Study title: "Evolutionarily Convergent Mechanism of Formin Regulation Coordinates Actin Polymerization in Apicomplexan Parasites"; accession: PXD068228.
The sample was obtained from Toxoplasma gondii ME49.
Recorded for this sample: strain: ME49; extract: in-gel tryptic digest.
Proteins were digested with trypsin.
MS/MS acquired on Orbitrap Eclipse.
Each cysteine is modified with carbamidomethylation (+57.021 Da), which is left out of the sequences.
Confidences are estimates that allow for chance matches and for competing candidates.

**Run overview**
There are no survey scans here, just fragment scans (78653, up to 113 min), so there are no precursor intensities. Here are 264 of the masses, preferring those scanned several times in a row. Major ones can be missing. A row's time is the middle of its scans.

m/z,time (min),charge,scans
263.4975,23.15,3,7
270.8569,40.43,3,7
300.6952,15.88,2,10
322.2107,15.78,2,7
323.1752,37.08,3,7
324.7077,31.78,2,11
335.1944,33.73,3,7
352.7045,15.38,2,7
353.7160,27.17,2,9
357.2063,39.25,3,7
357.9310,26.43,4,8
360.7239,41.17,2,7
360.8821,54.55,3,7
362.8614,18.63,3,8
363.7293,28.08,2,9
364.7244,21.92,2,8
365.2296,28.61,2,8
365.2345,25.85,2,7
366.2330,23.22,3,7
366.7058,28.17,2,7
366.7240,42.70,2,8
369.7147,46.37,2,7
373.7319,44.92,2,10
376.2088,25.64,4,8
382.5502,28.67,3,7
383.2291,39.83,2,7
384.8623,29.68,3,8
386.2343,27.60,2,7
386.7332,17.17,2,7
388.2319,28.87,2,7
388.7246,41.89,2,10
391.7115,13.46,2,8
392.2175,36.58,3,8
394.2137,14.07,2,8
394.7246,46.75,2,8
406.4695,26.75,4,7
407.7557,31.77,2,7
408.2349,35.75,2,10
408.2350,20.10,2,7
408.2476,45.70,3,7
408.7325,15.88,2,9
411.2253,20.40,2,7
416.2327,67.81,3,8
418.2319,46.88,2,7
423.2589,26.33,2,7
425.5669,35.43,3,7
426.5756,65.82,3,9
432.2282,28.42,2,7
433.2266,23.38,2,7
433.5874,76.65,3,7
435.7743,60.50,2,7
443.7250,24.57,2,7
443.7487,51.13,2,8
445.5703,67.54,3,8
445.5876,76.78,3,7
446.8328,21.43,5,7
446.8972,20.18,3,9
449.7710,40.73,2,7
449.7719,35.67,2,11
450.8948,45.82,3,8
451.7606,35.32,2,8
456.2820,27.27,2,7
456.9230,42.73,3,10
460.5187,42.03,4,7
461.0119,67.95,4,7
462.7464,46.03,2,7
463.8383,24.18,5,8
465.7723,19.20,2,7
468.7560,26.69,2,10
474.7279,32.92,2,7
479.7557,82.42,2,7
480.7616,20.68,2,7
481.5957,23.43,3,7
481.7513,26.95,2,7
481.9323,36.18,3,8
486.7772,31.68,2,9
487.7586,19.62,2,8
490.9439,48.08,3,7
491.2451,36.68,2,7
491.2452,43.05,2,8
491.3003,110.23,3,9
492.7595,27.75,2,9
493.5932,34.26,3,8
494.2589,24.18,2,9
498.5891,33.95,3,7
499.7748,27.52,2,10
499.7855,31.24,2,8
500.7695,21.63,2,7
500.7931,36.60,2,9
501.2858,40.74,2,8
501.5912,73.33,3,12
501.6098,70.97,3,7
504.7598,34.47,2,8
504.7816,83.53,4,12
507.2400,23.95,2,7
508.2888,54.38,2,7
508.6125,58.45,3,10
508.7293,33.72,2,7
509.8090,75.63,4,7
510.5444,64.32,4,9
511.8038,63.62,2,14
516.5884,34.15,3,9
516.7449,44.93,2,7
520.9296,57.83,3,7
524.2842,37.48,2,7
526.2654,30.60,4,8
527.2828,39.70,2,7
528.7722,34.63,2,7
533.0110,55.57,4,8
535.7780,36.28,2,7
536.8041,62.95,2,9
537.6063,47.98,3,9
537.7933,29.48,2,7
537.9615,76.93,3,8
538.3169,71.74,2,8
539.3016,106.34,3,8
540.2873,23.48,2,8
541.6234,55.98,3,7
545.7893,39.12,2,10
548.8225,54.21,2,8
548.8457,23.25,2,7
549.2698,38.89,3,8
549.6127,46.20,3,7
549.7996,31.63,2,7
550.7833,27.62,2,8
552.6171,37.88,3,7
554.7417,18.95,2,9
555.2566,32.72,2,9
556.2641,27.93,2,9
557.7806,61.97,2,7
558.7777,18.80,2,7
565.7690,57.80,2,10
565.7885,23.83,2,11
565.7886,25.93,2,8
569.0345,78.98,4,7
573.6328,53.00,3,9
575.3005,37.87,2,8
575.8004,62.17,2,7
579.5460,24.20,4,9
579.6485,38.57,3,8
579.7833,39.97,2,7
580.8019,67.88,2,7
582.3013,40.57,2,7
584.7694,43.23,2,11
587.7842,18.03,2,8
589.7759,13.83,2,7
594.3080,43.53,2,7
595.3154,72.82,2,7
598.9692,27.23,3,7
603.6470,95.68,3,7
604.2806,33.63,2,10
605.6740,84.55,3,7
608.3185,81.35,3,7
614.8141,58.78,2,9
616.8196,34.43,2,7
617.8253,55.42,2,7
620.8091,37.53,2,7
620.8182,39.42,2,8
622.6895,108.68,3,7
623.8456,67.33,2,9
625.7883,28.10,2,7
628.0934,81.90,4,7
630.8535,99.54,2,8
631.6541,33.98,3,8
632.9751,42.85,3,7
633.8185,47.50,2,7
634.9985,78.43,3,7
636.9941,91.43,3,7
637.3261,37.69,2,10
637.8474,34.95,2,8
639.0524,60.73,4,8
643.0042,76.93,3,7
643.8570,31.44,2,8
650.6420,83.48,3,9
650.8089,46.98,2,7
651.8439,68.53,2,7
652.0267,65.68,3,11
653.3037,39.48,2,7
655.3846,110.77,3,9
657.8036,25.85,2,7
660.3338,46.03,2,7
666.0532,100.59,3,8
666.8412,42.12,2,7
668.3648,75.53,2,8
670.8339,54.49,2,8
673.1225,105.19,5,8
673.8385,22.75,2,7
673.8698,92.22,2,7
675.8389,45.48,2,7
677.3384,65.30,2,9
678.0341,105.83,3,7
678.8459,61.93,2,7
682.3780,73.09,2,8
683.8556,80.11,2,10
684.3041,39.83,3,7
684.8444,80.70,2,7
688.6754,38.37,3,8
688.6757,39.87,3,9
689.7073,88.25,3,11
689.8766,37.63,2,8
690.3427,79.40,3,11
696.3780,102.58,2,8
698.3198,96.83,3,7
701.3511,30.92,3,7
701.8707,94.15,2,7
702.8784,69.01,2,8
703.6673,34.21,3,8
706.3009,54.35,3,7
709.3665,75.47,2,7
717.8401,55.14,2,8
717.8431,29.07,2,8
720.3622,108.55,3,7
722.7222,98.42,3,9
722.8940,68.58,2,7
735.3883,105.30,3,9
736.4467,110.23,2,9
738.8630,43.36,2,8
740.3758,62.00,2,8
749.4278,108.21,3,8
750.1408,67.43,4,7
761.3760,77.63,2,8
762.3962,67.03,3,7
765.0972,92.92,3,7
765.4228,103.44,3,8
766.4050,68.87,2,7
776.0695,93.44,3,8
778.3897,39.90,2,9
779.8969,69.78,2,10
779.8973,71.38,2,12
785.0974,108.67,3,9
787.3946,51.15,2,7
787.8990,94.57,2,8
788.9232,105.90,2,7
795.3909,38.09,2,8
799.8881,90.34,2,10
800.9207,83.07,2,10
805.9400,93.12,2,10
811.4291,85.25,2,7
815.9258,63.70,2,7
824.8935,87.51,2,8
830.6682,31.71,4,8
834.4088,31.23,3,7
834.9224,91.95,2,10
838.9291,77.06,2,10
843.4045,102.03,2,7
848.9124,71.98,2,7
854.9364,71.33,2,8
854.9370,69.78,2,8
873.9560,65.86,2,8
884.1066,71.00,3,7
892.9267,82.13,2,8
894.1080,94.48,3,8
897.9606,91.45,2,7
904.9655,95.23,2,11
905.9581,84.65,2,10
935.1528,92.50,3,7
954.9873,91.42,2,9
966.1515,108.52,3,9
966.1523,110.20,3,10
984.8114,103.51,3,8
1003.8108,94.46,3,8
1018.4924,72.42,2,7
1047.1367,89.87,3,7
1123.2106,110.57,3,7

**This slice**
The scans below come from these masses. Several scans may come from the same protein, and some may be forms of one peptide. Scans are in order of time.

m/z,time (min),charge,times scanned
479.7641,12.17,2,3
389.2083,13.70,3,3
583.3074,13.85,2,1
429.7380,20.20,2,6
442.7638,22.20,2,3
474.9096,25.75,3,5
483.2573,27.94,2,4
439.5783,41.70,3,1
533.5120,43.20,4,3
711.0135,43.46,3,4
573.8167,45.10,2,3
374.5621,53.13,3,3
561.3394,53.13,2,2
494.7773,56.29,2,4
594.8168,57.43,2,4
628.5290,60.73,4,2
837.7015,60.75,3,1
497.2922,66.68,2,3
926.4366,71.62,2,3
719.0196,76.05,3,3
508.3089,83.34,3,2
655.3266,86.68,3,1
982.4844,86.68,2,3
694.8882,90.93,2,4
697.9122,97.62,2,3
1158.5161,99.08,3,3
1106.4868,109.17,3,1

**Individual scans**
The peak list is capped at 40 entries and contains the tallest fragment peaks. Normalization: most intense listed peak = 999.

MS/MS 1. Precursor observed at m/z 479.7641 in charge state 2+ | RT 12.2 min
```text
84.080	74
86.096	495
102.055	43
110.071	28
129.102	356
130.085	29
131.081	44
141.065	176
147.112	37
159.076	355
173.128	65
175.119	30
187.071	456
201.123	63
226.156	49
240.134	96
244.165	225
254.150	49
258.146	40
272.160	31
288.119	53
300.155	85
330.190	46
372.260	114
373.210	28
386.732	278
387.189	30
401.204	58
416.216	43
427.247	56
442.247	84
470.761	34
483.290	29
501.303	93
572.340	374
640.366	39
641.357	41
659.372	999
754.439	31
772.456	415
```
Possible sequences:
1. GELSAEKPK: 0.99
From: EF-1 guanine nucleotide exchange domain-containing protein (TGME49_226410, S8EUM4)
Matched peaks: 147.112 y1 | 244.165 y2 | 372.260 y3 | 501.303 y4 | 572.340 y5 | 659.372 y6 | 330.190 y6(2+) | 772.456 y7 | 386.732 y7(2+) | 187.071 b2 | 300.155 b3 | 387.189 b4 | 129.102 y1-H2O | 130.085 y1-NH3 | 226.156 y2-H2O | 483.290 y4-H2O | 641.357 y6-H2O | 754.439 y7-H2O | 442.247 y8-H2O(2+) | 159.076 a2 | 272.160 a3 | 470.761 precursor-H2O(2+) | 173.128 internal LS-CO | 201.123 internal LS | 240.134 internal EK-H2O | 258.146 internal EK | 288.119 internal SAE | 401.204 internal ELSA | 416.216 internal SAEK | 84.080 immonium K-NH3 | 86.096 immonium L/I | 102.055 immonium E

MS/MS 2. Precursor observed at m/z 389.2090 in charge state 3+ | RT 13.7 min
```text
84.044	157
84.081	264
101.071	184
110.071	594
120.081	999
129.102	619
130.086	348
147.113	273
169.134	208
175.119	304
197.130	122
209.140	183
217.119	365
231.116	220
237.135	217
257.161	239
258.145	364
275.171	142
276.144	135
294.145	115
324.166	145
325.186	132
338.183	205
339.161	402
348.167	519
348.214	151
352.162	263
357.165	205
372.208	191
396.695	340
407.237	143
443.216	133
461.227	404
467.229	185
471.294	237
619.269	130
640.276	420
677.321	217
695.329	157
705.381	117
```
Possible sequences:
1. HVSHFSPVQK: 0.99
From: EF-1 guanine nucleotide exchange domain-containing protein (TGME49_226410, S8EUM4)
Matched peaks: 147.113 y1 | 275.171 y2 | 471.294 y4 | 237.135 b2 | 324.166 b3 | 461.227 b4 | 231.116 b4(2+) | 695.329 b6 | 348.167 b6(2+) | 396.695 b7(2+) | 129.102 y1-H2O | 130.086 y1-NH3 | 257.161 y2-H2O | 258.145 y2-NH3 | 443.216 b4-H2O | 677.321 b6-H2O | 339.161 b6-H2O(2+) | 209.140 a2 | 169.134 internal PV-CO | 197.130 internal PV | 325.186 internal PVQ | 84.044 immonium Q-NH3 | 84.081 immonium K-NH3 | 101.071 immonium Q | 110.071 immonium H | 120.081 immonium F

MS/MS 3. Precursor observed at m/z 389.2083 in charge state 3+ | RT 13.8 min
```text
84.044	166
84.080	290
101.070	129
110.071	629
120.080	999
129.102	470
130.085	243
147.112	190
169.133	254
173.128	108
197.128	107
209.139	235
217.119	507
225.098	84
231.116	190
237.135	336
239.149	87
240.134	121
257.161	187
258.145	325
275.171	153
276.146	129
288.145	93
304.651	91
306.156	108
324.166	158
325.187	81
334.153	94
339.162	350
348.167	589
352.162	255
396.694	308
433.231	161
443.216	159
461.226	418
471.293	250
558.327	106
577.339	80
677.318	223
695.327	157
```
Same precursor as scan 2 and at about the same time. Shared peaks include scan 2's b4, b4(2+), b6, b6(2+), b7(2+), y1, y2 and y4.
Possible sequences:
1. HVSHFSPVQK: 0.99
From: EF-1 guanine nucleotide exchange domain-containing protein (TGME49_226410, S8EUM4)
Matched peaks: 147.112 y1 | 275.171 y2 | 471.293 y4 | 558.327 y5 | 237.135 b2 | 324.166 b3 | 461.226 b4 | 231.116 b4(2+) | 304.651 b5(2+) | 695.327 b6 | 348.167 b6(2+) | 396.694 b7(2+) | 129.102 y1-H2O | 130.085 y1-NH3 | 257.161 y2-H2O | 258.145 y2-NH3 | 306.156 b3-H2O | 443.216 b4-H2O | 677.318 b6-H2O | 339.162 b6-H2O(2+) | 209.139 a2 | 433.231 a4 | 169.133 internal PV-CO | 197.128 internal PV | 225.098 internal SH | 325.187 internal PVQ | 84.044 immonium Q-NH3 | 84.080 immonium K-NH3 | 101.070 immonium Q | 110.071 immonium H | 120.080 immonium F

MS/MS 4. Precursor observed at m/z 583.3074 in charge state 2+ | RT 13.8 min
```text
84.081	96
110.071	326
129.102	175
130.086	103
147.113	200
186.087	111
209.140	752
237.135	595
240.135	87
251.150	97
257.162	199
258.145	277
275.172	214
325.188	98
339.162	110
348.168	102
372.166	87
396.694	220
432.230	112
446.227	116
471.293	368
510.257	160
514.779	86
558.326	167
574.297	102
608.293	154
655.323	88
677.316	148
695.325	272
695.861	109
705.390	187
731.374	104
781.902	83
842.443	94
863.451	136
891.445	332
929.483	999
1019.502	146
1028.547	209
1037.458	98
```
The same neutral mass as scan 3, in a different charge state and at about the same time. Recurring here: scan 3's b2, b6, b6(2+), b7(2+), y1, y2, y4 and y5.
Possible sequences:
1. HVSHFSPVQK: 0.99
From: EF-1 guanine nucleotide exchange domain-containing protein (TGME49_226410, S8EUM4)
Matched peaks: 147.113 y1 | 275.172 y2 | 471.293 y4 | 558.326 y5 | 705.390 y6 | 842.443 y7 | 929.483 y8 | 1028.547 y9 | 514.779 y9(2+) | 237.135 b2 | 608.293 b5 | 695.325 b6 | 348.168 b6(2+) | 396.694 b7(2+) | 891.445 b8 | 446.227 b8(2+) | 1019.502 b9 | 510.257 b9(2+) | 129.102 y1-H2O | 130.086 y1-NH3 | 257.162 y2-H2O | 258.145 y2-NH3 | 677.316 b6-H2O | 339.162 b6-H2O(2+) | 209.140 a2 | 863.451 a8 | 574.297 precursor-H2O(2+) | 325.188 internal PVQ | 372.166 internal SHF | 84.081 immonium K-NH3 | 110.071 immonium H

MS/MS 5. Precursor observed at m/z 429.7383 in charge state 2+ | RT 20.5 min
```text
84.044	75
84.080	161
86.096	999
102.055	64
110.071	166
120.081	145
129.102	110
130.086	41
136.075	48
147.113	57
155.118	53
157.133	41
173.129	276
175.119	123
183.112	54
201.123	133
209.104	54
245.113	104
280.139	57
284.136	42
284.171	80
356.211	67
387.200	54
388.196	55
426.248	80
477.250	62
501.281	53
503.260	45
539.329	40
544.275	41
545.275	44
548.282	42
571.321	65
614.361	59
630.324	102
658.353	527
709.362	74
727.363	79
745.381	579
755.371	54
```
Possible sequences:
1. LSSGRLPE: 0.99
From: Bacterial surface antigen (D15) domain-containing protein (TGME49_205570, A0A125YGM2)
Matched peaks: 245.113 y2 | 571.321 y5 | 658.353 y6 | 745.381 y7 | 201.123 b2 | 501.281 b5 | 614.361 b6 | 356.211 b7(2+) | 183.112 b2-H2O | 173.129 a2 | 388.196 internal SSGR | 84.044 immonium E-H2O | 86.096 immonium L/I | 102.055 immonium E

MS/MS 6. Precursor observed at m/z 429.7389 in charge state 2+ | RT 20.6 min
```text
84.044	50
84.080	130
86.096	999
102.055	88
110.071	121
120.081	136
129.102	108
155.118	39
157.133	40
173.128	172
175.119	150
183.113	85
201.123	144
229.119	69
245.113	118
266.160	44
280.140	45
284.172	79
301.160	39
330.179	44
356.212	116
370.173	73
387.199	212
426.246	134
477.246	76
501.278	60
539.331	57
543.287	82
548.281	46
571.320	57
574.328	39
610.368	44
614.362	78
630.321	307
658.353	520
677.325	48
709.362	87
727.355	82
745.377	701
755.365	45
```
Same precursor as scan 5 and at about the same time. The peaks in common include that scan's b2, b5, b6, b7(2+), y2, y5, y6 and y7.
Possible sequences:
1. LSSGRLPE: 0.99
From: Bacterial surface antigen (D15) domain-containing protein (TGME49_205570, A0A125YGM2)
Matched peaks: 245.113 y2 | 571.320 y5 | 658.353 y6 | 745.377 y7 | 201.123 b2 | 501.278 b5 | 614.362 b6 | 356.212 b7(2+) | 183.113 b2-H2O | 173.128 a2 | 301.160 internal SGR | 84.044 immonium E-H2O | 86.096 immonium L/I | 102.055 immonium E

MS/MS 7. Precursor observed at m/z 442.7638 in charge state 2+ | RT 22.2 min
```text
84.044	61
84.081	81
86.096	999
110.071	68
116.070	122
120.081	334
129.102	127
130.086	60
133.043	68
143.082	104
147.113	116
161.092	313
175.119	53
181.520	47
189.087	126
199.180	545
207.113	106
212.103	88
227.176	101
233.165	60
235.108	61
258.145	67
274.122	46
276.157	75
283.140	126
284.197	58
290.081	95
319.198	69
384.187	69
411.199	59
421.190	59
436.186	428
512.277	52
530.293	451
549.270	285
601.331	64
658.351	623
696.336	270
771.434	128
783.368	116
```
Possible sequences:
1. LLGAPNATK: 0.99
From: EF-1 guanine nucleotide exchange domain-containing protein (TGME49_226410, S8EUM4)
Matched peaks: 147.113 y1 | 319.198 y3 | 530.293 y5 | 601.331 y6 | 658.351 y7 | 771.434 y8 | 227.176 b2 | 284.197 b3 | 129.102 y1-H2O | 130.086 y1-NH3 | 199.180 a2 | 212.103 internal PN | 283.140 internal APN | 384.187 internal PNAT | 84.081 immonium K-NH3 | 86.096 immonium L/I
Probably co-isolated: TSFICEK/2 at m/z 442.71, with 189.087 b2 | 276.157 y2 | 436.186 y3 | 549.270 y4 | 696.336 y5 | 783.368 y6

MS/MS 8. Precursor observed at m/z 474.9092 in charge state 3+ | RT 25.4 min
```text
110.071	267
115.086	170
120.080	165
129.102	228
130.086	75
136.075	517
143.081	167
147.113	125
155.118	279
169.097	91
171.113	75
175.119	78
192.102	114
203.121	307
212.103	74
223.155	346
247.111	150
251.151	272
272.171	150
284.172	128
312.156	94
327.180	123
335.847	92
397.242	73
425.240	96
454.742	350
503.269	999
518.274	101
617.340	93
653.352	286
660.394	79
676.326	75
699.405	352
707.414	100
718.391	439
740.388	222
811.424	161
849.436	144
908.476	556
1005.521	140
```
Possible sequences:
1. AASSTPPASPFHPR: 0.99
From: Bacterial surface antigen (D15) domain-containing protein (TGME49_205570, A0A125YGM2)
Matched peaks: 175.119 y1 | 272.171 y2 | 653.352 y5 | 327.180 y5(2+) | 740.388 y6 | 811.424 y7 | 908.476 y8 | 454.742 y8(2+) | 1005.521 y9 | 503.269 y9(2+) | 143.081 b2 | 212.103 b3-H2O | 115.086 a2 | 169.097 internal PA | 110.071 immonium H | 120.080 immonium F

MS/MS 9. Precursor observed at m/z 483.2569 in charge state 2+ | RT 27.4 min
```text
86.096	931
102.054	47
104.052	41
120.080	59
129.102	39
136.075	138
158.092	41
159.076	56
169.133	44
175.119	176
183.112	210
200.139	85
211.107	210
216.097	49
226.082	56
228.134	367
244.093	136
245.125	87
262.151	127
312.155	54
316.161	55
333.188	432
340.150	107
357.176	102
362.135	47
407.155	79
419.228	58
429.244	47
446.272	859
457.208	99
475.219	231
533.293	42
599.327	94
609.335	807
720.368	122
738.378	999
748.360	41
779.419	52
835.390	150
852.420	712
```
Possible sequences:
1. LNEYLASR: 0.99
From: EF-1 guanine nucleotide exchange domain-containing protein (TGME49_226410, S8EUM4)
Matched peaks: 175.119 y1 | 262.151 y2 | 333.188 y3 | 446.272 y4 | 609.335 y5 | 738.378 y6 | 852.420 y7 | 228.134 b2 | 357.176 b3 | 158.092 y1-NH3 | 245.125 y2-NH3 | 316.161 y3-NH3 | 429.244 y4-NH3 | 720.368 y6-H2O | 835.390 y7-NH3 | 211.107 b2-NH3 | 340.150 b3-NH3 | 200.139 a2 | 159.076 internal AS | 216.097 internal NE-CO | 226.082 internal NE-H2O | 244.093 internal NE | 407.155 internal NEY | 86.096 immonium L/I | 102.054 immonium E | 136.075 immonium Y

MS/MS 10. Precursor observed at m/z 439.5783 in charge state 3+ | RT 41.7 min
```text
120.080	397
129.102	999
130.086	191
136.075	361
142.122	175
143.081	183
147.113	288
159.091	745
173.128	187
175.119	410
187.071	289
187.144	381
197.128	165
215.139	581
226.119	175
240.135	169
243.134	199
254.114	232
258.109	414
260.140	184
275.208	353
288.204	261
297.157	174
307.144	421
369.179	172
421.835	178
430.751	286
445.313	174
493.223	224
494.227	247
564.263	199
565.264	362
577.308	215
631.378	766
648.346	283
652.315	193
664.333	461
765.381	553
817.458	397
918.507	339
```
Possible sequences:
1. IEGVTWGEAVKK: 0.99
From: EF-1 guanine nucleotide exchange domain-containing protein (TGME49_226410, S8EUM4)
Matched peaks: 147.113 y1 | 275.208 y2 | 445.313 y4 | 631.378 y6 | 817.458 y7 | 918.507 y8 | 243.134 b2 | 129.102 y1-H2O | 130.086 y1-NH3 | 215.139 a2 | 258.109 internal GEA | 159.091 immonium W

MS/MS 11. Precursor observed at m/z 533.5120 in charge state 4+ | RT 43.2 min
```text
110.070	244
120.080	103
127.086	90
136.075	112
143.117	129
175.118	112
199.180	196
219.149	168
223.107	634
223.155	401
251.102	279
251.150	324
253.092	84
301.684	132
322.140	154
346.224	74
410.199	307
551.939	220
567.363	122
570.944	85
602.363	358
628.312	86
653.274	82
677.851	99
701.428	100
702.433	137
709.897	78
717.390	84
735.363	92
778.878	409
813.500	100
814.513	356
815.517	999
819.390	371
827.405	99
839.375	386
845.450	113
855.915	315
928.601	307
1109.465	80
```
Possible sequences:
1. SYAVGPSDVCHIQDPTTKR: 0.99
From: Bacterial surface antigen (D15) domain-containing protein (TGME49_205570, A0A125YGM2)
Matched peaks: 175.118 y1 | 602.363 y5 | 301.684 y5(2+) | 717.390 y6 | 845.450 y7 | 628.312 y10(2+) | 677.851 y11(2+) | 735.363 y12(2+) | 778.878 y13(2+) | 827.405 y14(2+) | 551.939 y14(3+) | 855.915 y15(2+) | 570.944 y15(3+) | 251.102 b2 | 322.140 b3 | 223.107 a2 | 223.155 internal HI-CO | 251.150 internal HI | 110.070 immonium H | 136.075 immonium Y

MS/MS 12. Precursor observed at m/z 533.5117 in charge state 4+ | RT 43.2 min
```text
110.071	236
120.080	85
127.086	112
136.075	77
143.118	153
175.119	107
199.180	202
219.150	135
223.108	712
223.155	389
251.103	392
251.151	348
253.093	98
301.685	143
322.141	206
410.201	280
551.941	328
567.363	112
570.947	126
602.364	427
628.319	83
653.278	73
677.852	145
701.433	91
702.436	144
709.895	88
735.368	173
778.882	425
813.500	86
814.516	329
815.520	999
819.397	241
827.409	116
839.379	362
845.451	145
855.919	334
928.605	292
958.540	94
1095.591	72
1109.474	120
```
Same precursor as scan 11 and at about the same time. Recurring here: scan 11's y10(2+), y11(2+), y12(2+), y13(2+), y14(2+), y14(3+), y15(2+) and y15(3+).
Possible sequences:
1. SYAVGPSDVCHIQDPTTKR: 0.99
From: Bacterial surface antigen (D15) domain-containing protein (TGME49_205570, A0A125YGM2)
Matched peaks: 175.119 y1 | 602.364 y5 | 301.685 y5(2+) | 845.451 y7 | 958.540 y8 | 1095.591 y9 | 628.319 y10(2+) | 677.852 y11(2+) | 735.368 y12(2+) | 778.882 y13(2+) | 827.409 y14(2+) | 551.941 y14(3+) | 855.919 y15(2+) | 570.947 y15(3+) | 251.103 b2 | 322.141 b3 | 223.108 a2 | 223.155 internal HI-CO | 251.151 internal HI | 110.071 immonium H | 136.075 immonium Y

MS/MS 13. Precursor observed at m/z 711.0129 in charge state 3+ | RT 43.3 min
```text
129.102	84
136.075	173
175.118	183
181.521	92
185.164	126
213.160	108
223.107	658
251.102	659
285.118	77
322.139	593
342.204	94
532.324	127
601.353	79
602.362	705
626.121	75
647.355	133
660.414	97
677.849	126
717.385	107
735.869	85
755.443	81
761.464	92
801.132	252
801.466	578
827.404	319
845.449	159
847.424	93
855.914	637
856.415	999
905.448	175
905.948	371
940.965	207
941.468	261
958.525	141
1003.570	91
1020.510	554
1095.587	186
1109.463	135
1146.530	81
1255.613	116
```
The same neutral mass as scan 12, in a different charge state and at about the same time. Shared peaks include scan 12's y1, y5, y7, y8, y9, y11(2+), y14(2+) and y15(2+).
Possible sequences:
1. SYAVGPSDVCHIQDPTTKR: 0.99
From: Bacterial surface antigen (D15) domain-containing protein (TGME49_205570, A0A125YGM2)
Matched peaks: 175.118 y1 | 602.362 y5 | 717.385 y6 | 845.449 y7 | 958.525 y8 | 1095.587 y9 | 1255.613 y10 | 677.849 y11(2+) | 827.404 y14(2+) | 855.914 y15(2+) | 905.448 y16(2+) | 940.965 y17(2+) | 251.102 b2 | 322.139 b3 | 223.107 a2 | 136.075 immonium Y | 856.415 y15(2+) isotope | 905.948 y16(2+) isotope | 941.468 y17(2+) isotope

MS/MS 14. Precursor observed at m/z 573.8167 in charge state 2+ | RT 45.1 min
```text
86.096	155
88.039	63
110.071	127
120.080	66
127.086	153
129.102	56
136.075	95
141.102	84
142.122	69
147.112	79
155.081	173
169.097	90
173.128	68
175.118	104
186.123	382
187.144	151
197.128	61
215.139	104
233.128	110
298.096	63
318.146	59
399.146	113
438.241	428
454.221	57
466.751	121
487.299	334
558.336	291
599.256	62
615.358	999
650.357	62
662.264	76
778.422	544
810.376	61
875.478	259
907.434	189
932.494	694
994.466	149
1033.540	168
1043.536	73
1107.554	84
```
Possible sequences:
1. LTGPYGAGAALR: 0.99
From: Bacterial surface antigen (D15) domain-containing protein (TGME49_205570, A0A125YGM2)
Matched peaks: 175.118 y1 | 487.299 y5 | 558.336 y6 | 615.358 y7 | 778.422 y8 | 875.478 y9 | 438.241 y9(2+) | 932.494 y10 | 466.751 y10(2+) | 1033.540 y11 | 215.139 b2 | 197.128 b2-H2O | 187.144 a2 | 127.086 internal GP-CO | 155.081 internal GP | 318.146 internal GPY | 86.096 immonium L/I | 136.075 immonium Y
Probably co-isolated: NVTCHLSPCFEQVK/3 at m/z 573.60, with 147.112 y1 | 810.376 y6 | 907.434 y7 | 994.466 y8 | 1107.554 y9

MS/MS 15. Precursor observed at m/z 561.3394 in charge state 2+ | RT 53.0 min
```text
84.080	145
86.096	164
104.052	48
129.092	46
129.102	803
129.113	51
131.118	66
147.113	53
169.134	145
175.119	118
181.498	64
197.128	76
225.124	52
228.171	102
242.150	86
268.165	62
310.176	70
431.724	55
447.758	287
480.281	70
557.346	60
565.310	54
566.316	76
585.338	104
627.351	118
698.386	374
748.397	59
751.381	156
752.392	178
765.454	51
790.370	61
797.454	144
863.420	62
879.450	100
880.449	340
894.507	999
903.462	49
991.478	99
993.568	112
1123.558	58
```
Possible sequences:
1. KVPVAFGLYK: 0.99
From: EF-1 guanine nucleotide exchange domain-containing protein (TGME49_226410, S8EUM4)
Matched peaks: 147.113 y1 | 310.176 y2 | 480.281 y4 | 627.351 y5 | 698.386 y6 | 797.454 y7 | 894.507 y8 | 447.758 y8(2+) | 993.568 y9 | 228.171 b2 | 129.102 y1-H2O | 169.134 internal VP-CO | 197.128 internal VP | 268.165 internal PVA | 585.338 internal PVAFGL | 84.080 immonium K-NH3 | 86.096 immonium L/I

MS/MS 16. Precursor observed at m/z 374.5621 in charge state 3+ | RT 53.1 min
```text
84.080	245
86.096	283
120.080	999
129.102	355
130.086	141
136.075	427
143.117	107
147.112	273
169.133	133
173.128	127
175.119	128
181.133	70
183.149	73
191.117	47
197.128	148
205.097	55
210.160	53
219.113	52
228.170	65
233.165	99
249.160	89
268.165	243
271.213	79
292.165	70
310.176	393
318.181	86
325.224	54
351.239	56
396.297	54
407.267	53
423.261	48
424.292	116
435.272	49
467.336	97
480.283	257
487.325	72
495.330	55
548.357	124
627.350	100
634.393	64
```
Same neutral mass as scan 15, in a different charge state and at about the same time. Shared peaks include scan 15's b2, y1, y2, y4 and y5.
Possible sequences:
1. KVPVAFGLYK: 0.99
From: EF-1 guanine nucleotide exchange domain-containing protein (TGME49_226410, S8EUM4)
Matched peaks: 147.112 y1 | 310.176 y2 | 423.261 y3 | 480.283 y4 | 627.350 y5 | 228.170 b2 | 325.224 b3 | 424.292 b4 | 495.330 b5 | 129.102 y1-H2O | 130.086 y1-NH3 | 292.165 y2-H2O | 210.160 b2-H2O | 407.267 b4-NH3 | 396.297 a4 | 467.336 a5 | 169.133 internal VP-CO | 191.117 internal AF-CO | 197.128 internal VP | 205.097 internal FG | 219.113 internal AF | 268.165 internal PVA | 318.181 internal VAF | 84.080 immonium K-NH3 | 86.096 immonium L/I | 120.080 immonium F | 136.075 immonium Y

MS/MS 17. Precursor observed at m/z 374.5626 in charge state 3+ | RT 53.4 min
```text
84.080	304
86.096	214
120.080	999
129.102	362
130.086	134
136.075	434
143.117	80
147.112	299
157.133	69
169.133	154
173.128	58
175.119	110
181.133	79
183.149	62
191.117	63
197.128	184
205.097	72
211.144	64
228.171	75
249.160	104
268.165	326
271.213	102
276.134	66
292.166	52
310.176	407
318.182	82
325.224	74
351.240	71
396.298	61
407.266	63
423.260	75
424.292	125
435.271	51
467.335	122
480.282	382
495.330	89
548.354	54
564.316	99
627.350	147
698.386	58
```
Same precursor as scan 16 and at about the same time. Recurring here: that scan's b3, b4, b5, y1, y2, y3, y4 and y5.
Possible sequences:
1. KVPVAFGLYK: 0.99
From: EF-1 guanine nucleotide exchange domain-containing protein (TGME49_226410, S8EUM4)
Matched peaks: 147.112 y1 | 310.176 y2 | 423.260 y3 | 480.282 y4 | 627.350 y5 | 698.386 y6 | 228.171 b2 | 325.224 b3 | 424.292 b4 | 495.330 b5 | 129.102 y1-H2O | 130.086 y1-NH3 | 292.166 y2-H2O | 211.144 b2-NH3 | 407.266 b4-NH3 | 396.298 a4 | 467.335 a5 | 169.133 internal VP-CO | 197.128 internal VP | 205.097 internal FG | 268.165 internal PVA | 276.134 internal AFG | 318.182 internal VAF | 84.080 immonium K-NH3 | 86.096 immonium L/I | 120.080 immonium F | 136.075 immonium Y

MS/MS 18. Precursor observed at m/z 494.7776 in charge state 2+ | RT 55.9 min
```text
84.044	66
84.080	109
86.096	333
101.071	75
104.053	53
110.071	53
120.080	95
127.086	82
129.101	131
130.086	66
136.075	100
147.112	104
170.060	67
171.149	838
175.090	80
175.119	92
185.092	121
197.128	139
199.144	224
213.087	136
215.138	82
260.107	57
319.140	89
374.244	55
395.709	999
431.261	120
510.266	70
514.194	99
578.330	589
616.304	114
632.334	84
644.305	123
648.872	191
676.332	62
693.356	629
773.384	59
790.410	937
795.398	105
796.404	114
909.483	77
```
Possible sequences:
1. VVPDFGNLK: 0.99
From: EF-1 guanine nucleotide exchange domain-containing protein (TGME49_226410, S8EUM4)
Matched peaks: 147.112 y1 | 374.244 y3 | 431.261 y4 | 578.330 y5 | 693.356 y6 | 790.410 y7 | 395.709 y7(2+) | 199.144 b2 | 129.101 y1-H2O | 130.086 y1-NH3 | 676.332 y6-NH3 | 773.384 y7-NH3 | 171.149 a2 | 185.092 internal PD-CO | 197.128 internal VP | 213.087 internal PD | 319.140 internal FGN | 644.305 internal PDFGNL | 84.080 immonium K-NH3 | 86.096 immonium L/I | 120.080 immonium F

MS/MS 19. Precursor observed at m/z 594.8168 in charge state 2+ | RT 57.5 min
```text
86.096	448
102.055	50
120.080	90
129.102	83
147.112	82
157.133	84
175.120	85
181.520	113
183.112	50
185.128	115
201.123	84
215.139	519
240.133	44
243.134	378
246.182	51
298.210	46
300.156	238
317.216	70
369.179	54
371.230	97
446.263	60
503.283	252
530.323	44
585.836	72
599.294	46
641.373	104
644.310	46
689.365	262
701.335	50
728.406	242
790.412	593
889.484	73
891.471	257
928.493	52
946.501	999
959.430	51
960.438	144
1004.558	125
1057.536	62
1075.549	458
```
Relative to scan 10, the neutral mass is about 128.09 Da lighter. Shared peaks include that scan's b2 and y1. Shifted by that mass: that scan's y4 to 317.216 (y3 here), y6 to 503.283 (y5 here), y7 to 689.365 (y6 here), y8 to 790.412 (y7 here).
Possible sequences:
1. IEGVTWGEAVK: 0.99
From: EF-1 guanine nucleotide exchange domain-containing protein (TGME49_226410, S8EUM4)
Matched peaks: 147.112 y1 | 246.182 y2 | 317.216 y3 | 446.263 y4 | 503.283 y5 | 689.365 y6 | 790.412 y7 | 889.484 y8 | 946.501 y9 | 1075.549 y10 | 243.134 b2 | 300.156 b3 | 129.102 y1-H2O | 928.493 y9-H2O | 1057.536 y10-H2O | 215.139 a2 | 183.112 internal VT-H2O | 201.123 internal VT | 86.096 immonium L/I | 102.055 immonium E

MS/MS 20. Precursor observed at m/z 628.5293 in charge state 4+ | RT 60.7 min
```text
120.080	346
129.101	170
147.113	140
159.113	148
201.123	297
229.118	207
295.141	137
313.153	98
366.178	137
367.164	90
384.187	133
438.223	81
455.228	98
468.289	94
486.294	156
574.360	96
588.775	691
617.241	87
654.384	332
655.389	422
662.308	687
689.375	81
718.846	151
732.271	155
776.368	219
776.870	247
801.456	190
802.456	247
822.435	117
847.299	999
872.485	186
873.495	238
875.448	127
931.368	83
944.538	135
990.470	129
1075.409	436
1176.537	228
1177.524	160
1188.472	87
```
Possible sequences:
1. KEEDDDDIDLFGEDDADKEAVK: 0.99
From: EF-1 guanine nucleotide exchange domain-containing protein (TGME49_226410, S8EUM4)
Matched peaks: 147.113 y1 | 159.113 y3(2+) | 574.360 y5 | 689.375 y6 | 875.448 y8 | 438.223 y8(2+) | 990.470 y9 | 1176.537 y11 | 588.775 y11(2+) | 662.308 y12(2+) | 718.846 y13(2+) | 776.368 y14(2+) | 617.241 b5 | 732.271 b6 | 847.299 b7 | 1075.409 b9 | 1188.472 b10 | 129.101 y1-H2O | 201.123 internal DI-CO | 229.118 internal DI | 120.080 immonium F | 776.870 y14(2+) isotope

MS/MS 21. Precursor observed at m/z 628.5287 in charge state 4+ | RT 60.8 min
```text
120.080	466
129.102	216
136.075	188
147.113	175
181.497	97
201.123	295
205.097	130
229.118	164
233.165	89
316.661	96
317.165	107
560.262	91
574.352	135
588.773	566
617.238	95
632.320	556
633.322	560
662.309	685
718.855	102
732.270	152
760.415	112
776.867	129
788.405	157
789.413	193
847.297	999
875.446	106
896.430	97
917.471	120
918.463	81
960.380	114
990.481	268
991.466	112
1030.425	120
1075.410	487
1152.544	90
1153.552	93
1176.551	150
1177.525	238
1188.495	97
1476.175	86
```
Same precursor as scan 20 and at about the same time. Recurring here: scan 20's y1, y5, y8, y9, y11, y11(2+), y12(2+) and y13(2+).
Possible sequences:
1. KEEDDDDIDLFGEDDADKEAVK: 0.99
From: EF-1 guanine nucleotide exchange domain-containing protein (TGME49_226410, S8EUM4)
Matched peaks: 147.113 y1 | 574.352 y5 | 760.415 y7 | 875.446 y8 | 990.481 y9 | 560.262 y10(2+) | 1176.551 y11 | 588.773 y11(2+) | 662.309 y12(2+) | 718.855 y13(2+) | 617.238 b5 | 732.270 b6 | 847.297 b7 | 960.380 b8 | 1075.410 b9 | 1188.495 b10 | 129.102 y1-H2O | 201.123 internal DI-CO | 205.097 internal FG | 229.118 internal DI | 120.080 immonium F

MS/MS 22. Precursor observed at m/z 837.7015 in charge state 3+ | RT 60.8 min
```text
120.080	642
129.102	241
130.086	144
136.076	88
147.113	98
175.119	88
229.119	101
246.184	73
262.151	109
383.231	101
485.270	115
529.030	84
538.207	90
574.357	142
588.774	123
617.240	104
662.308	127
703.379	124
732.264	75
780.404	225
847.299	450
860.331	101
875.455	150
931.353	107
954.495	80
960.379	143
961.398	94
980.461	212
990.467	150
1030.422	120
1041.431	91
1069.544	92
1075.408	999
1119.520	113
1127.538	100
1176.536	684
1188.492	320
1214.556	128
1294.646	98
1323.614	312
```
The same neutral mass as scan 21, in a different charge state and at about the same time. Shared peaks include that scan's b10, y1, y5, y8, y9, y11, y11(2+) and y12(2+).
Possible sequences:
1. KEEDDDDIDLFGEDDADKEAVK: 0.99
From: EF-1 guanine nucleotide exchange domain-containing protein (TGME49_226410, S8EUM4)
Matched peaks: 147.113 y1 | 246.184 y2 | 574.357 y5 | 875.455 y8 | 990.467 y9 | 1119.520 y10 | 1176.536 y11 | 588.774 y11(2+) | 1323.614 y12 | 662.308 y12(2+) | 617.240 b5 | 732.264 b6 | 847.299 b7 | 960.379 b8 | 1075.408 b9 | 538.207 b9(2+) | 1188.492 b10 | 129.102 y1-H2O | 130.086 y1-NH3 | 229.119 internal DI | 120.080 immonium F

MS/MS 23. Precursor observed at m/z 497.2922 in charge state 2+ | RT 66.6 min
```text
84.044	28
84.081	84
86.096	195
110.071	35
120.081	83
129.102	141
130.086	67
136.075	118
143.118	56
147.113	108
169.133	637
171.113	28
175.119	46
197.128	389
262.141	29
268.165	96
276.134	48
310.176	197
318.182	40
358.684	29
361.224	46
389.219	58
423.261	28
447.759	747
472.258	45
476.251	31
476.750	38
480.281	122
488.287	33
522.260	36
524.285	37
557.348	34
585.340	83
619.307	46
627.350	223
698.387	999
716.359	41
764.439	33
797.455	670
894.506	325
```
Relative to scan 15, the neutral mass is about 128.09 Da lighter. Shared peaks include that scan's y1, y2, y4, y5, y6, y7, y8 and y8(2+).
Possible sequences:
1. VPVAFGLYK: 0.99
From: EF-1 guanine nucleotide exchange domain-containing protein (TGME49_226410, S8EUM4)
Matched peaks: 147.113 y1 | 310.176 y2 | 423.261 y3 | 480.281 y4 | 627.350 y5 | 698.387 y6 | 797.455 y7 | 894.506 y8 | 447.759 y8(2+) | 197.128 b2 | 129.102 y1-H2O | 130.086 y1-NH3 | 169.133 a2 | 488.287 precursor-H2O(2+) | 143.118 internal VA-CO | 171.113 internal VA | 268.165 internal PVA | 276.134 internal AFG | 318.182 internal VAF | 389.219 internal AFGL | 472.258 internal PVAFG | 585.340 internal PVAFGL | 84.081 immonium K-NH3 | 86.096 immonium L/I | 120.081 immonium F | 136.075 immonium Y

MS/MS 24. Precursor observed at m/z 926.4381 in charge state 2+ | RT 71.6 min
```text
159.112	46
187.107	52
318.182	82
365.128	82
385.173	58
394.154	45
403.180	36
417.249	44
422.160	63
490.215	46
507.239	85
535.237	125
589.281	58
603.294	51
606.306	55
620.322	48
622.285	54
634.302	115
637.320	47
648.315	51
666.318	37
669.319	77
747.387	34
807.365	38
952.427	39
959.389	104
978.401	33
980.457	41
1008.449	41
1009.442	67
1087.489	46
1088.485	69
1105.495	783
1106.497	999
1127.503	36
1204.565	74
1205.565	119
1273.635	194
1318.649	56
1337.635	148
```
Possible sequences:
1. IGCGFLVPGGSGGASICDK: 0.90
From: Bacterial surface antigen (D15) domain-containing protein (TGME49_205570, A0A125YGM2)
Matched peaks: 622.285 y5 | 807.365 y8 | 1008.449 y11 | 1105.495 y12 | 1204.565 y13 | 535.237 b5 | 648.315 b6 | 747.387 b7 | 1087.489 y12-H2O | 1088.485 y12-NH3 | 507.239 a5 | 620.322 a6 | 318.182 internal GFL | 365.128 internal CGF | 417.249 internal GFLV | 1106.497 y12 isotope

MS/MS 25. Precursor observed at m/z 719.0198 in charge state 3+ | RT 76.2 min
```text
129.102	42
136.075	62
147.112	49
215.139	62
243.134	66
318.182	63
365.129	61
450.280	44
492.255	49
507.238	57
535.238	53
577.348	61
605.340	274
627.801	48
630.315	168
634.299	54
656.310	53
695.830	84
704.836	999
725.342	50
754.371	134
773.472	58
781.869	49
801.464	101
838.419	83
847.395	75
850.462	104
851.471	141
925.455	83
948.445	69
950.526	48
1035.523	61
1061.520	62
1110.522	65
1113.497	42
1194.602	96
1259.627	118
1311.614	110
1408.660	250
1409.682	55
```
Compared with scan 24, the neutral mass is about 303.18 Da heavier. Recurring here: that scan's b5. Shifted by that mass: scan 24's y5 to 925.455 (y7 here), y8 to 1110.522 (y10 here), y11 to 1311.614 (y13 here), y12 to 1408.660 (y14 here).
Possible sequences:
1. IGCGFLVPGGSGGASICDKFR: 0.99
From: Bacterial surface antigen (D15) domain-containing protein (TGME49_205570, A0A125YGM2)
Matched peaks: 450.280 y3 | 725.342 y5 | 838.419 y6 | 925.455 y7 | 1110.522 y10 | 627.801 y12(2+) | 1311.614 y13 | 656.310 y13(2+) | 1408.660 y14 | 704.836 y14(2+) | 754.371 y15(2+) | 535.238 b5 | 695.830 y14-H2O(2+) | 630.315 b6-H2O | 507.238 a5 | 318.182 internal GFL | 365.129 internal CGF
Probably co-isolated: RATYIPVSM[Oxidation]YLSTDPTLTHEYEAAK/4 at m/z 719.11, with 147.112 y1 | 492.255 b4 | 605.340 b5 | 801.464 b7 | 847.395 y7 | 948.445 y8 | 1035.523 b9 | 1061.520 y9 | 1259.627 y11

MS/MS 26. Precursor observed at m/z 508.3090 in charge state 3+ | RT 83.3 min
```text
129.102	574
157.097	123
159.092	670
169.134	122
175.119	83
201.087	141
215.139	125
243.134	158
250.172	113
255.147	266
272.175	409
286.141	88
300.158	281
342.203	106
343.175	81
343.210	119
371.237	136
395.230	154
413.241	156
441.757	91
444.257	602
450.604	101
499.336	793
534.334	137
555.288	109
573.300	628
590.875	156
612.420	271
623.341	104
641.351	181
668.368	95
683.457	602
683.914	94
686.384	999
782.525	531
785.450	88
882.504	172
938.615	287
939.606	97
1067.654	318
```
Possible sequences:
1. GVWLEGVVALPVRK: 0.99
From: Bacterial surface antigen (D15) domain-containing protein (TGME49_205570, A0A125YGM2)
Matched peaks: 499.336 y4 | 250.172 y4(2+) | 612.420 y5 | 683.457 y6 | 782.525 y7 | 938.615 y9 | 1067.654 y10 | 534.334 y10(2+) | 590.875 y11(2+) | 683.914 y12(2+) | 157.097 b2 | 343.175 b3 | 129.102 a2 | 215.139 internal LE-CO | 243.134 internal LE | 286.141 internal EGV | 300.158 internal LEG | 159.092 immonium W

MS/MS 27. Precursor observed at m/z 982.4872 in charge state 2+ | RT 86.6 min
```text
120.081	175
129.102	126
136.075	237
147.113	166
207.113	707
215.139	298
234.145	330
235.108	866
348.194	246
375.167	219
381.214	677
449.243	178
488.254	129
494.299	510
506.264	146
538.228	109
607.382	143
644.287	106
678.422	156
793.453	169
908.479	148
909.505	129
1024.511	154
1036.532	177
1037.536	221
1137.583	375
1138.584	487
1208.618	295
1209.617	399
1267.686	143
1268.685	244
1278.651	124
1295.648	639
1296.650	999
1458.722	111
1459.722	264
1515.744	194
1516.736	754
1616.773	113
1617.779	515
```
Possible sequences:
1. SFITGYSATQDDAIIFSK: 0.99
From: EF-1 guanine nucleotide exchange domain-containing protein (TGME49_226410, S8EUM4)
Matched peaks: 147.113 y1 | 234.145 y2 | 381.214 y3 | 494.299 y4 | 607.382 y5 | 678.422 y6 | 793.453 y7 | 908.479 y8 | 1036.532 y9 | 1137.583 y10 | 1208.618 y11 | 1295.648 y12 | 1458.722 y13 | 1515.744 y14 | 1616.773 y15 | 235.108 b2 | 348.194 b3 | 449.243 b4 | 506.264 b5 | 129.102 y1-H2O | 488.254 b5-H2O | 207.113 a2 | 215.139 internal IT | 120.081 immonium F | 136.075 immonium Y | 1037.536 y9 isotope | 1138.584 y10 isotope | 1209.617 y11 isotope | 1296.650 y12 isotope

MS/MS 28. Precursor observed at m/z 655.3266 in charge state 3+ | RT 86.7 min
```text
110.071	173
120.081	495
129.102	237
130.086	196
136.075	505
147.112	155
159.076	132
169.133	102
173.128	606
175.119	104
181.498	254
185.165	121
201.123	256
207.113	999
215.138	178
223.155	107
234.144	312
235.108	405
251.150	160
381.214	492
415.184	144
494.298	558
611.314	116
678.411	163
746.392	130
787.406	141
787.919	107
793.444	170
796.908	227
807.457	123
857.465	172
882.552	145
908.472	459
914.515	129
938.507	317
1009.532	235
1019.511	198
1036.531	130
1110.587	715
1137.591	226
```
The same neutral mass as scan 27, in a different charge state and at about the same time. Recurring here: scan 27's y1, y2, y3, y4, y6, y7, y8 and y9.
Possible sequences:
1. SFITGYSATQDDAIIFSK: 0.99
From: EF-1 guanine nucleotide exchange domain-containing protein (TGME49_226410, S8EUM4)
Matched peaks: 147.112 y1 | 234.144 y2 | 381.214 y3 | 494.298 y4 | 678.411 y6 | 793.444 y7 | 908.472 y8 | 1036.531 y9 | 235.108 b2 | 129.102 y1-H2O | 130.086 y1-NH3 | 1019.511 y9-NH3 | 207.113 a2 | 159.076 internal TG | 215.138 internal IT | 415.184 internal DDAI | 120.081 immonium F | 136.075 immonium Y

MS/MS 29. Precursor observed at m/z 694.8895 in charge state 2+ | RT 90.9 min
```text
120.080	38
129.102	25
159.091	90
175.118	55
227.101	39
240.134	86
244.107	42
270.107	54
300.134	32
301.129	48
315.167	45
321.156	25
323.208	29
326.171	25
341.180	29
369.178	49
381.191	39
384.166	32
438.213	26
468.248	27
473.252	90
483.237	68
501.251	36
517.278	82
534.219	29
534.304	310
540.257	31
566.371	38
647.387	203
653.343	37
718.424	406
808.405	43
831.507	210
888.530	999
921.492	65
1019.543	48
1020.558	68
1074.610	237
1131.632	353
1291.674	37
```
Possible sequences:
1. GTVGWGLALPVYR: 0.99
From: Bacterial surface antigen (D15) domain-containing protein (TGME49_205570, A0A125YGM2)
Matched peaks: 175.118 y1 | 534.304 y4 | 647.387 y5 | 718.424 y6 | 831.507 y7 | 888.530 y8 | 1074.610 y9 | 1131.632 y10 | 315.167 b4 | 501.251 b5 | 321.156 y2-NH3 | 517.278 y4-NH3 | 240.134 b3-H2O | 483.237 b5-H2O | 540.257 b6-H2O | 653.343 b7-H2O | 473.252 a5 | 244.107 internal GW | 301.129 internal GWG | 159.091 immonium W

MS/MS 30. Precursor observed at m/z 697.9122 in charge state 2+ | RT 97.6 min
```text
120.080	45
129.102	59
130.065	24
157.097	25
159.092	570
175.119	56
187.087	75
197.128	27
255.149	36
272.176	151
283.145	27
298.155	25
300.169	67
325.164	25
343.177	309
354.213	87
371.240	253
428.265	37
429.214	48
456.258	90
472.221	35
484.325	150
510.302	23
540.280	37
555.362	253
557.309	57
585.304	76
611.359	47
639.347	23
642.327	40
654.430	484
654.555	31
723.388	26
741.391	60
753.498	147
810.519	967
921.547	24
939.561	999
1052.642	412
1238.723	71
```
Compared with scan 26, the neutral mass is about 128.10 Da lighter. Recurring here: that scan's b2 and b3. Shifted by that mass: scan 26's y4 to 371.240 (y3 here), y5 to 484.325 (y4 here), y6 to 555.362 (y5 here), y7 to 654.430 (y6 here), y9 to 810.519 (y8 here).
Possible sequences:
1. GVWLEGVVALPVR: 0.99
From: Bacterial surface antigen (D15) domain-containing protein (TGME49_205570, A0A125YGM2)
Matched peaks: 175.119 y1 | 371.240 y3 | 484.325 y4 | 555.362 y5 | 654.430 y6 | 753.498 y7 | 810.519 y8 | 939.561 y9 | 1052.642 y10 | 1238.723 y11 | 157.097 b2 | 343.177 b3 | 456.258 b4 | 585.304 b5 | 642.327 b6 | 741.391 b7 | 354.213 y3-NH3 | 921.547 y9-H2O | 611.359 y11-NH3(2+) | 325.164 b3-H2O | 723.388 b7-H2O | 129.102 a2 | 428.265 a4 | 557.309 a5 | 197.128 internal PV | 272.176 internal WL-CO | 300.169 internal WL | 429.214 internal WLE | 159.092 immonium W

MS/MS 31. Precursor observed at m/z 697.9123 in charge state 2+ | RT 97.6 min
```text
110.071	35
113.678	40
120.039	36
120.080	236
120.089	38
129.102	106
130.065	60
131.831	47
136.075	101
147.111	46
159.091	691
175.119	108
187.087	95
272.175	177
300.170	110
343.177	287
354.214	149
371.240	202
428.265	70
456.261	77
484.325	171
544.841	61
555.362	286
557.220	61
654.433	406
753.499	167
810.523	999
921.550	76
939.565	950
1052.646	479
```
The same precursor as scan 30 and at about the same time. Recurring here: that scan's y3, y4, y5, y6, y7, y8, y9 and y10.
Possible sequences:
1. GVWLEGVVALPVR: 0.99
From: Bacterial surface antigen (D15) domain-containing protein (TGME49_205570, A0A125YGM2)
Matched peaks: 175.119 y1 | 371.240 y3 | 484.325 y4 | 555.362 y5 | 654.433 y6 | 753.499 y7 | 810.523 y8 | 939.565 y9 | 1052.646 y10 | 343.177 b3 | 456.261 b4 | 354.214 y3-NH3 | 921.550 y9-H2O | 129.102 a2 | 428.265 a4 | 272.175 internal WL-CO | 300.170 internal WL | 159.091 immonium W

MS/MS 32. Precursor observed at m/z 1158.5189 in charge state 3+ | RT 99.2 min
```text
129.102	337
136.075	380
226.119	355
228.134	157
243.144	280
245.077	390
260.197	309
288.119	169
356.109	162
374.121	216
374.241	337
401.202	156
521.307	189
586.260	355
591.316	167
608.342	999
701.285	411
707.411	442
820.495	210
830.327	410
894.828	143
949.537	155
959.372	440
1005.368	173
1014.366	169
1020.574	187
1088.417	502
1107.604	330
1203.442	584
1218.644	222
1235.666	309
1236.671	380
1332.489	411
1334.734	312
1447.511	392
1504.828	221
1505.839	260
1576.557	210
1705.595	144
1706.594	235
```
Possible sequences:
1. RQEGDDEEEDEDEETYGLVQSAEIVSFNKL: 0.99
From: EF-1 guanine nucleotide exchange domain-containing protein (TGME49_226410, S8EUM4)
Matched peaks: 260.197 y2 | 374.241 y3 | 521.307 y4 | 608.342 y5 | 707.411 y6 | 820.495 y7 | 949.537 y8 | 1020.574 y9 | 1107.604 y10 | 1235.666 y11 | 1334.734 y12 | 1504.828 y14 | 586.260 b5 | 701.285 b6 | 830.327 b7 | 959.372 b8 | 1088.417 b9 | 1203.442 b10 | 1332.489 b11 | 1447.511 b12 | 1576.557 b13 | 1705.595 b14 | 591.316 y5-NH3 | 1218.644 y11-NH3 | 894.828 b15-H2O(2+) | 228.134 internal VQ | 243.144 internal NK | 245.077 internal DE | 288.119 internal SAE | 356.109 internal DEE-H2O | 374.121 internal DEE | 401.202 internal SAEI | 136.075 immonium Y | 1236.671 y11 isotope | 1505.839 y14 isotope | 1706.594 b14 isotope

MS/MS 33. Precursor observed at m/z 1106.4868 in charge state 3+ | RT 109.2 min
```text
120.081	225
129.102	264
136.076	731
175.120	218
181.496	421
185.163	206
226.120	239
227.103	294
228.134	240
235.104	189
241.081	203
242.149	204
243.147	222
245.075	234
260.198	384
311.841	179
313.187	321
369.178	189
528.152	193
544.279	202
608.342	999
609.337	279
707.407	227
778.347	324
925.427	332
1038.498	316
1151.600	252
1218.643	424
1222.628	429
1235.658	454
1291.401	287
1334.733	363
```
Compared with scan 32, the neutral mass is about 156.10 Da lighter. Shared peaks include that scan's y2, y5, y6, y11 and y12. Moved by the same mass: that scan's b12 to 1291.401 (b11 here).
Possible sequences:
1. QEGDDEEEDEDEETYGLVQSAEIVSFNKL: 0.60
From: EF-1 guanine nucleotide exchange domain-containing protein (TGME49_226410, S8EUM4), if the peptide is right
Matched peaks: 260.198 y2 | 608.342 y5 | 707.407 y6 | 1235.658 y11 | 1334.733 y12 | 1291.401 b11 | 1218.643 y11-NH3 | 609.337 y11-H2O(2+) | 241.081 b2-NH3 | 528.152 b5-NH3 | 228.134 internal VQ | 243.147 internal NK | 245.075 internal DE | 120.081 immonium F | 136.076 immonium Y

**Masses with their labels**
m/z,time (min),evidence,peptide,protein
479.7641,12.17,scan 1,GELSAEKPK,EF-1 guanine nucleotide exchange domain-containing protein (S8EUM4)
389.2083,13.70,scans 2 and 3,HVSHFSPVQK,EF-1 guanine nucleotide exchange domain-containing protein (S8EUM4)
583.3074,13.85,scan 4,HVSHFSPVQK,EF-1 guanine nucleotide exchange domain-containing protein (S8EUM4)
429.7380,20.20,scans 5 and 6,LSSGRLPE,Bacterial surface antigen (D15) domain-containing protein (A0A125YGM2)
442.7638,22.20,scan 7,LLGAPNATK,EF-1 guanine nucleotide exchange domain-containing protein (S8EUM4)
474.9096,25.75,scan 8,AASSTPPASPFHPR,Bacterial surface antigen (D15) domain-containing protein (A0A125YGM2)
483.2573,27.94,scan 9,LNEYLASR,EF-1 guanine nucleotide exchange domain-containing protein (S8EUM4)
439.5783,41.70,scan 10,IEGVTWGEAVKK,EF-1 guanine nucleotide exchange domain-containing protein (S8EUM4)
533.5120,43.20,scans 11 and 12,SYAVGPSDVCHIQDPTTKR,Bacterial surface antigen (D15) domain-containing protein (A0A125YGM2)
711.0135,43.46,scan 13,SYAVGPSDVCHIQDPTTKR,Bacterial surface antigen (D15) domain-containing protein (A0A125YGM2)
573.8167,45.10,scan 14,LTGPYGAGAALR,Bacterial surface antigen (D15) domain-containing protein (A0A125YGM2)
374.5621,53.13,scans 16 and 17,KVPVAFGLYK,EF-1 guanine nucleotide exchange domain-containing protein (S8EUM4)
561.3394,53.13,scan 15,KVPVAFGLYK,EF-1 guanine nucleotide exchange domain-containing protein (S8EUM4)
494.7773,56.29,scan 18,VVPDFGNLK,EF-1 guanine nucleotide exchange domain-containing protein (S8EUM4)
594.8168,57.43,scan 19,IEGVTWGEAVK,EF-1 guanine nucleotide exchange domain-containing protein (S8EUM4)
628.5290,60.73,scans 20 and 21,KEEDDDDIDLFGEDDADKEAVK,EF-1 guanine nucleotide exchange domain-containing protein (S8EUM4)
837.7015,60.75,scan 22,KEEDDDDIDLFGEDDADKEAVK,EF-1 guanine nucleotide exchange domain-containing protein (S8EUM4)
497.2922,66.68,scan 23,VPVAFGLYK,EF-1 guanine nucleotide exchange domain-containing protein (S8EUM4)
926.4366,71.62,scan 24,IGCGFLVPGGSGGASICDK,Bacterial surface antigen (D15) domain-containing protein (A0A125YGM2)
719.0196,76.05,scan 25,IGCGFLVPGGSGGASICDKFR,Bacterial surface antigen (D15) domain-containing protein (A0A125YGM2)
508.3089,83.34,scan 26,GVWLEGVVALPVRK,Bacterial surface antigen (D15) domain-containing protein (A0A125YGM2)
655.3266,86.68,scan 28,SFITGYSATQDDAIIFSK,EF-1 guanine nucleotide exchange domain-containing protein (S8EUM4)
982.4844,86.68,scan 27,SFITGYSATQDDAIIFSK,EF-1 guanine nucleotide exchange domain-containing protein (S8EUM4)
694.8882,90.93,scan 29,GTVGWGLALPVYR,Bacterial surface antigen (D15) domain-containing protein (A0A125YGM2)
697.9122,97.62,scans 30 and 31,GVWLEGVVALPVR,Bacterial surface antigen (D15) domain-containing protein (A0A125YGM2)
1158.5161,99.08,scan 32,RQEGDDEEEDEDEETYGLVQSAEIVSFNKL,EF-1 guanine nucleotide exchange domain-containing protein (S8EUM4)
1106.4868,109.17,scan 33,QEGDDEEEDEDEETYGLVQSAEIVSFNKL (uncertain),"EF-1 guanine nucleotide exchange domain-containing protein (S8EUM4), if the peptide is right"

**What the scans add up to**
- Scans 1, 2, 3, 4, 7, 9, 10, 15, 16, 17, 18, 19, 20, 21, 22, 23, 27, 28 and 32: 12 peptides of EF-1 guanine nucleotide exchange domain-containing protein (TGME49_226410, S8EUM4). These scans cover residues 88-96, 104-138, 148-157, 163-193, 242-262 and 299-328 of its 328 residues. Scan 33 may belong here too.
- Scans 5, 6, 8, 11, 12, 13, 14, 24, 25, 26, 29, 30 and 31: 9 peptides of Bacterial surface antigen (D15) domain-containing protein (TGME49_205570, A0A125YGM2). These scans cover residues 440-472, 476-494, 539-552, 596-622 and 637-644 of its 644 residues.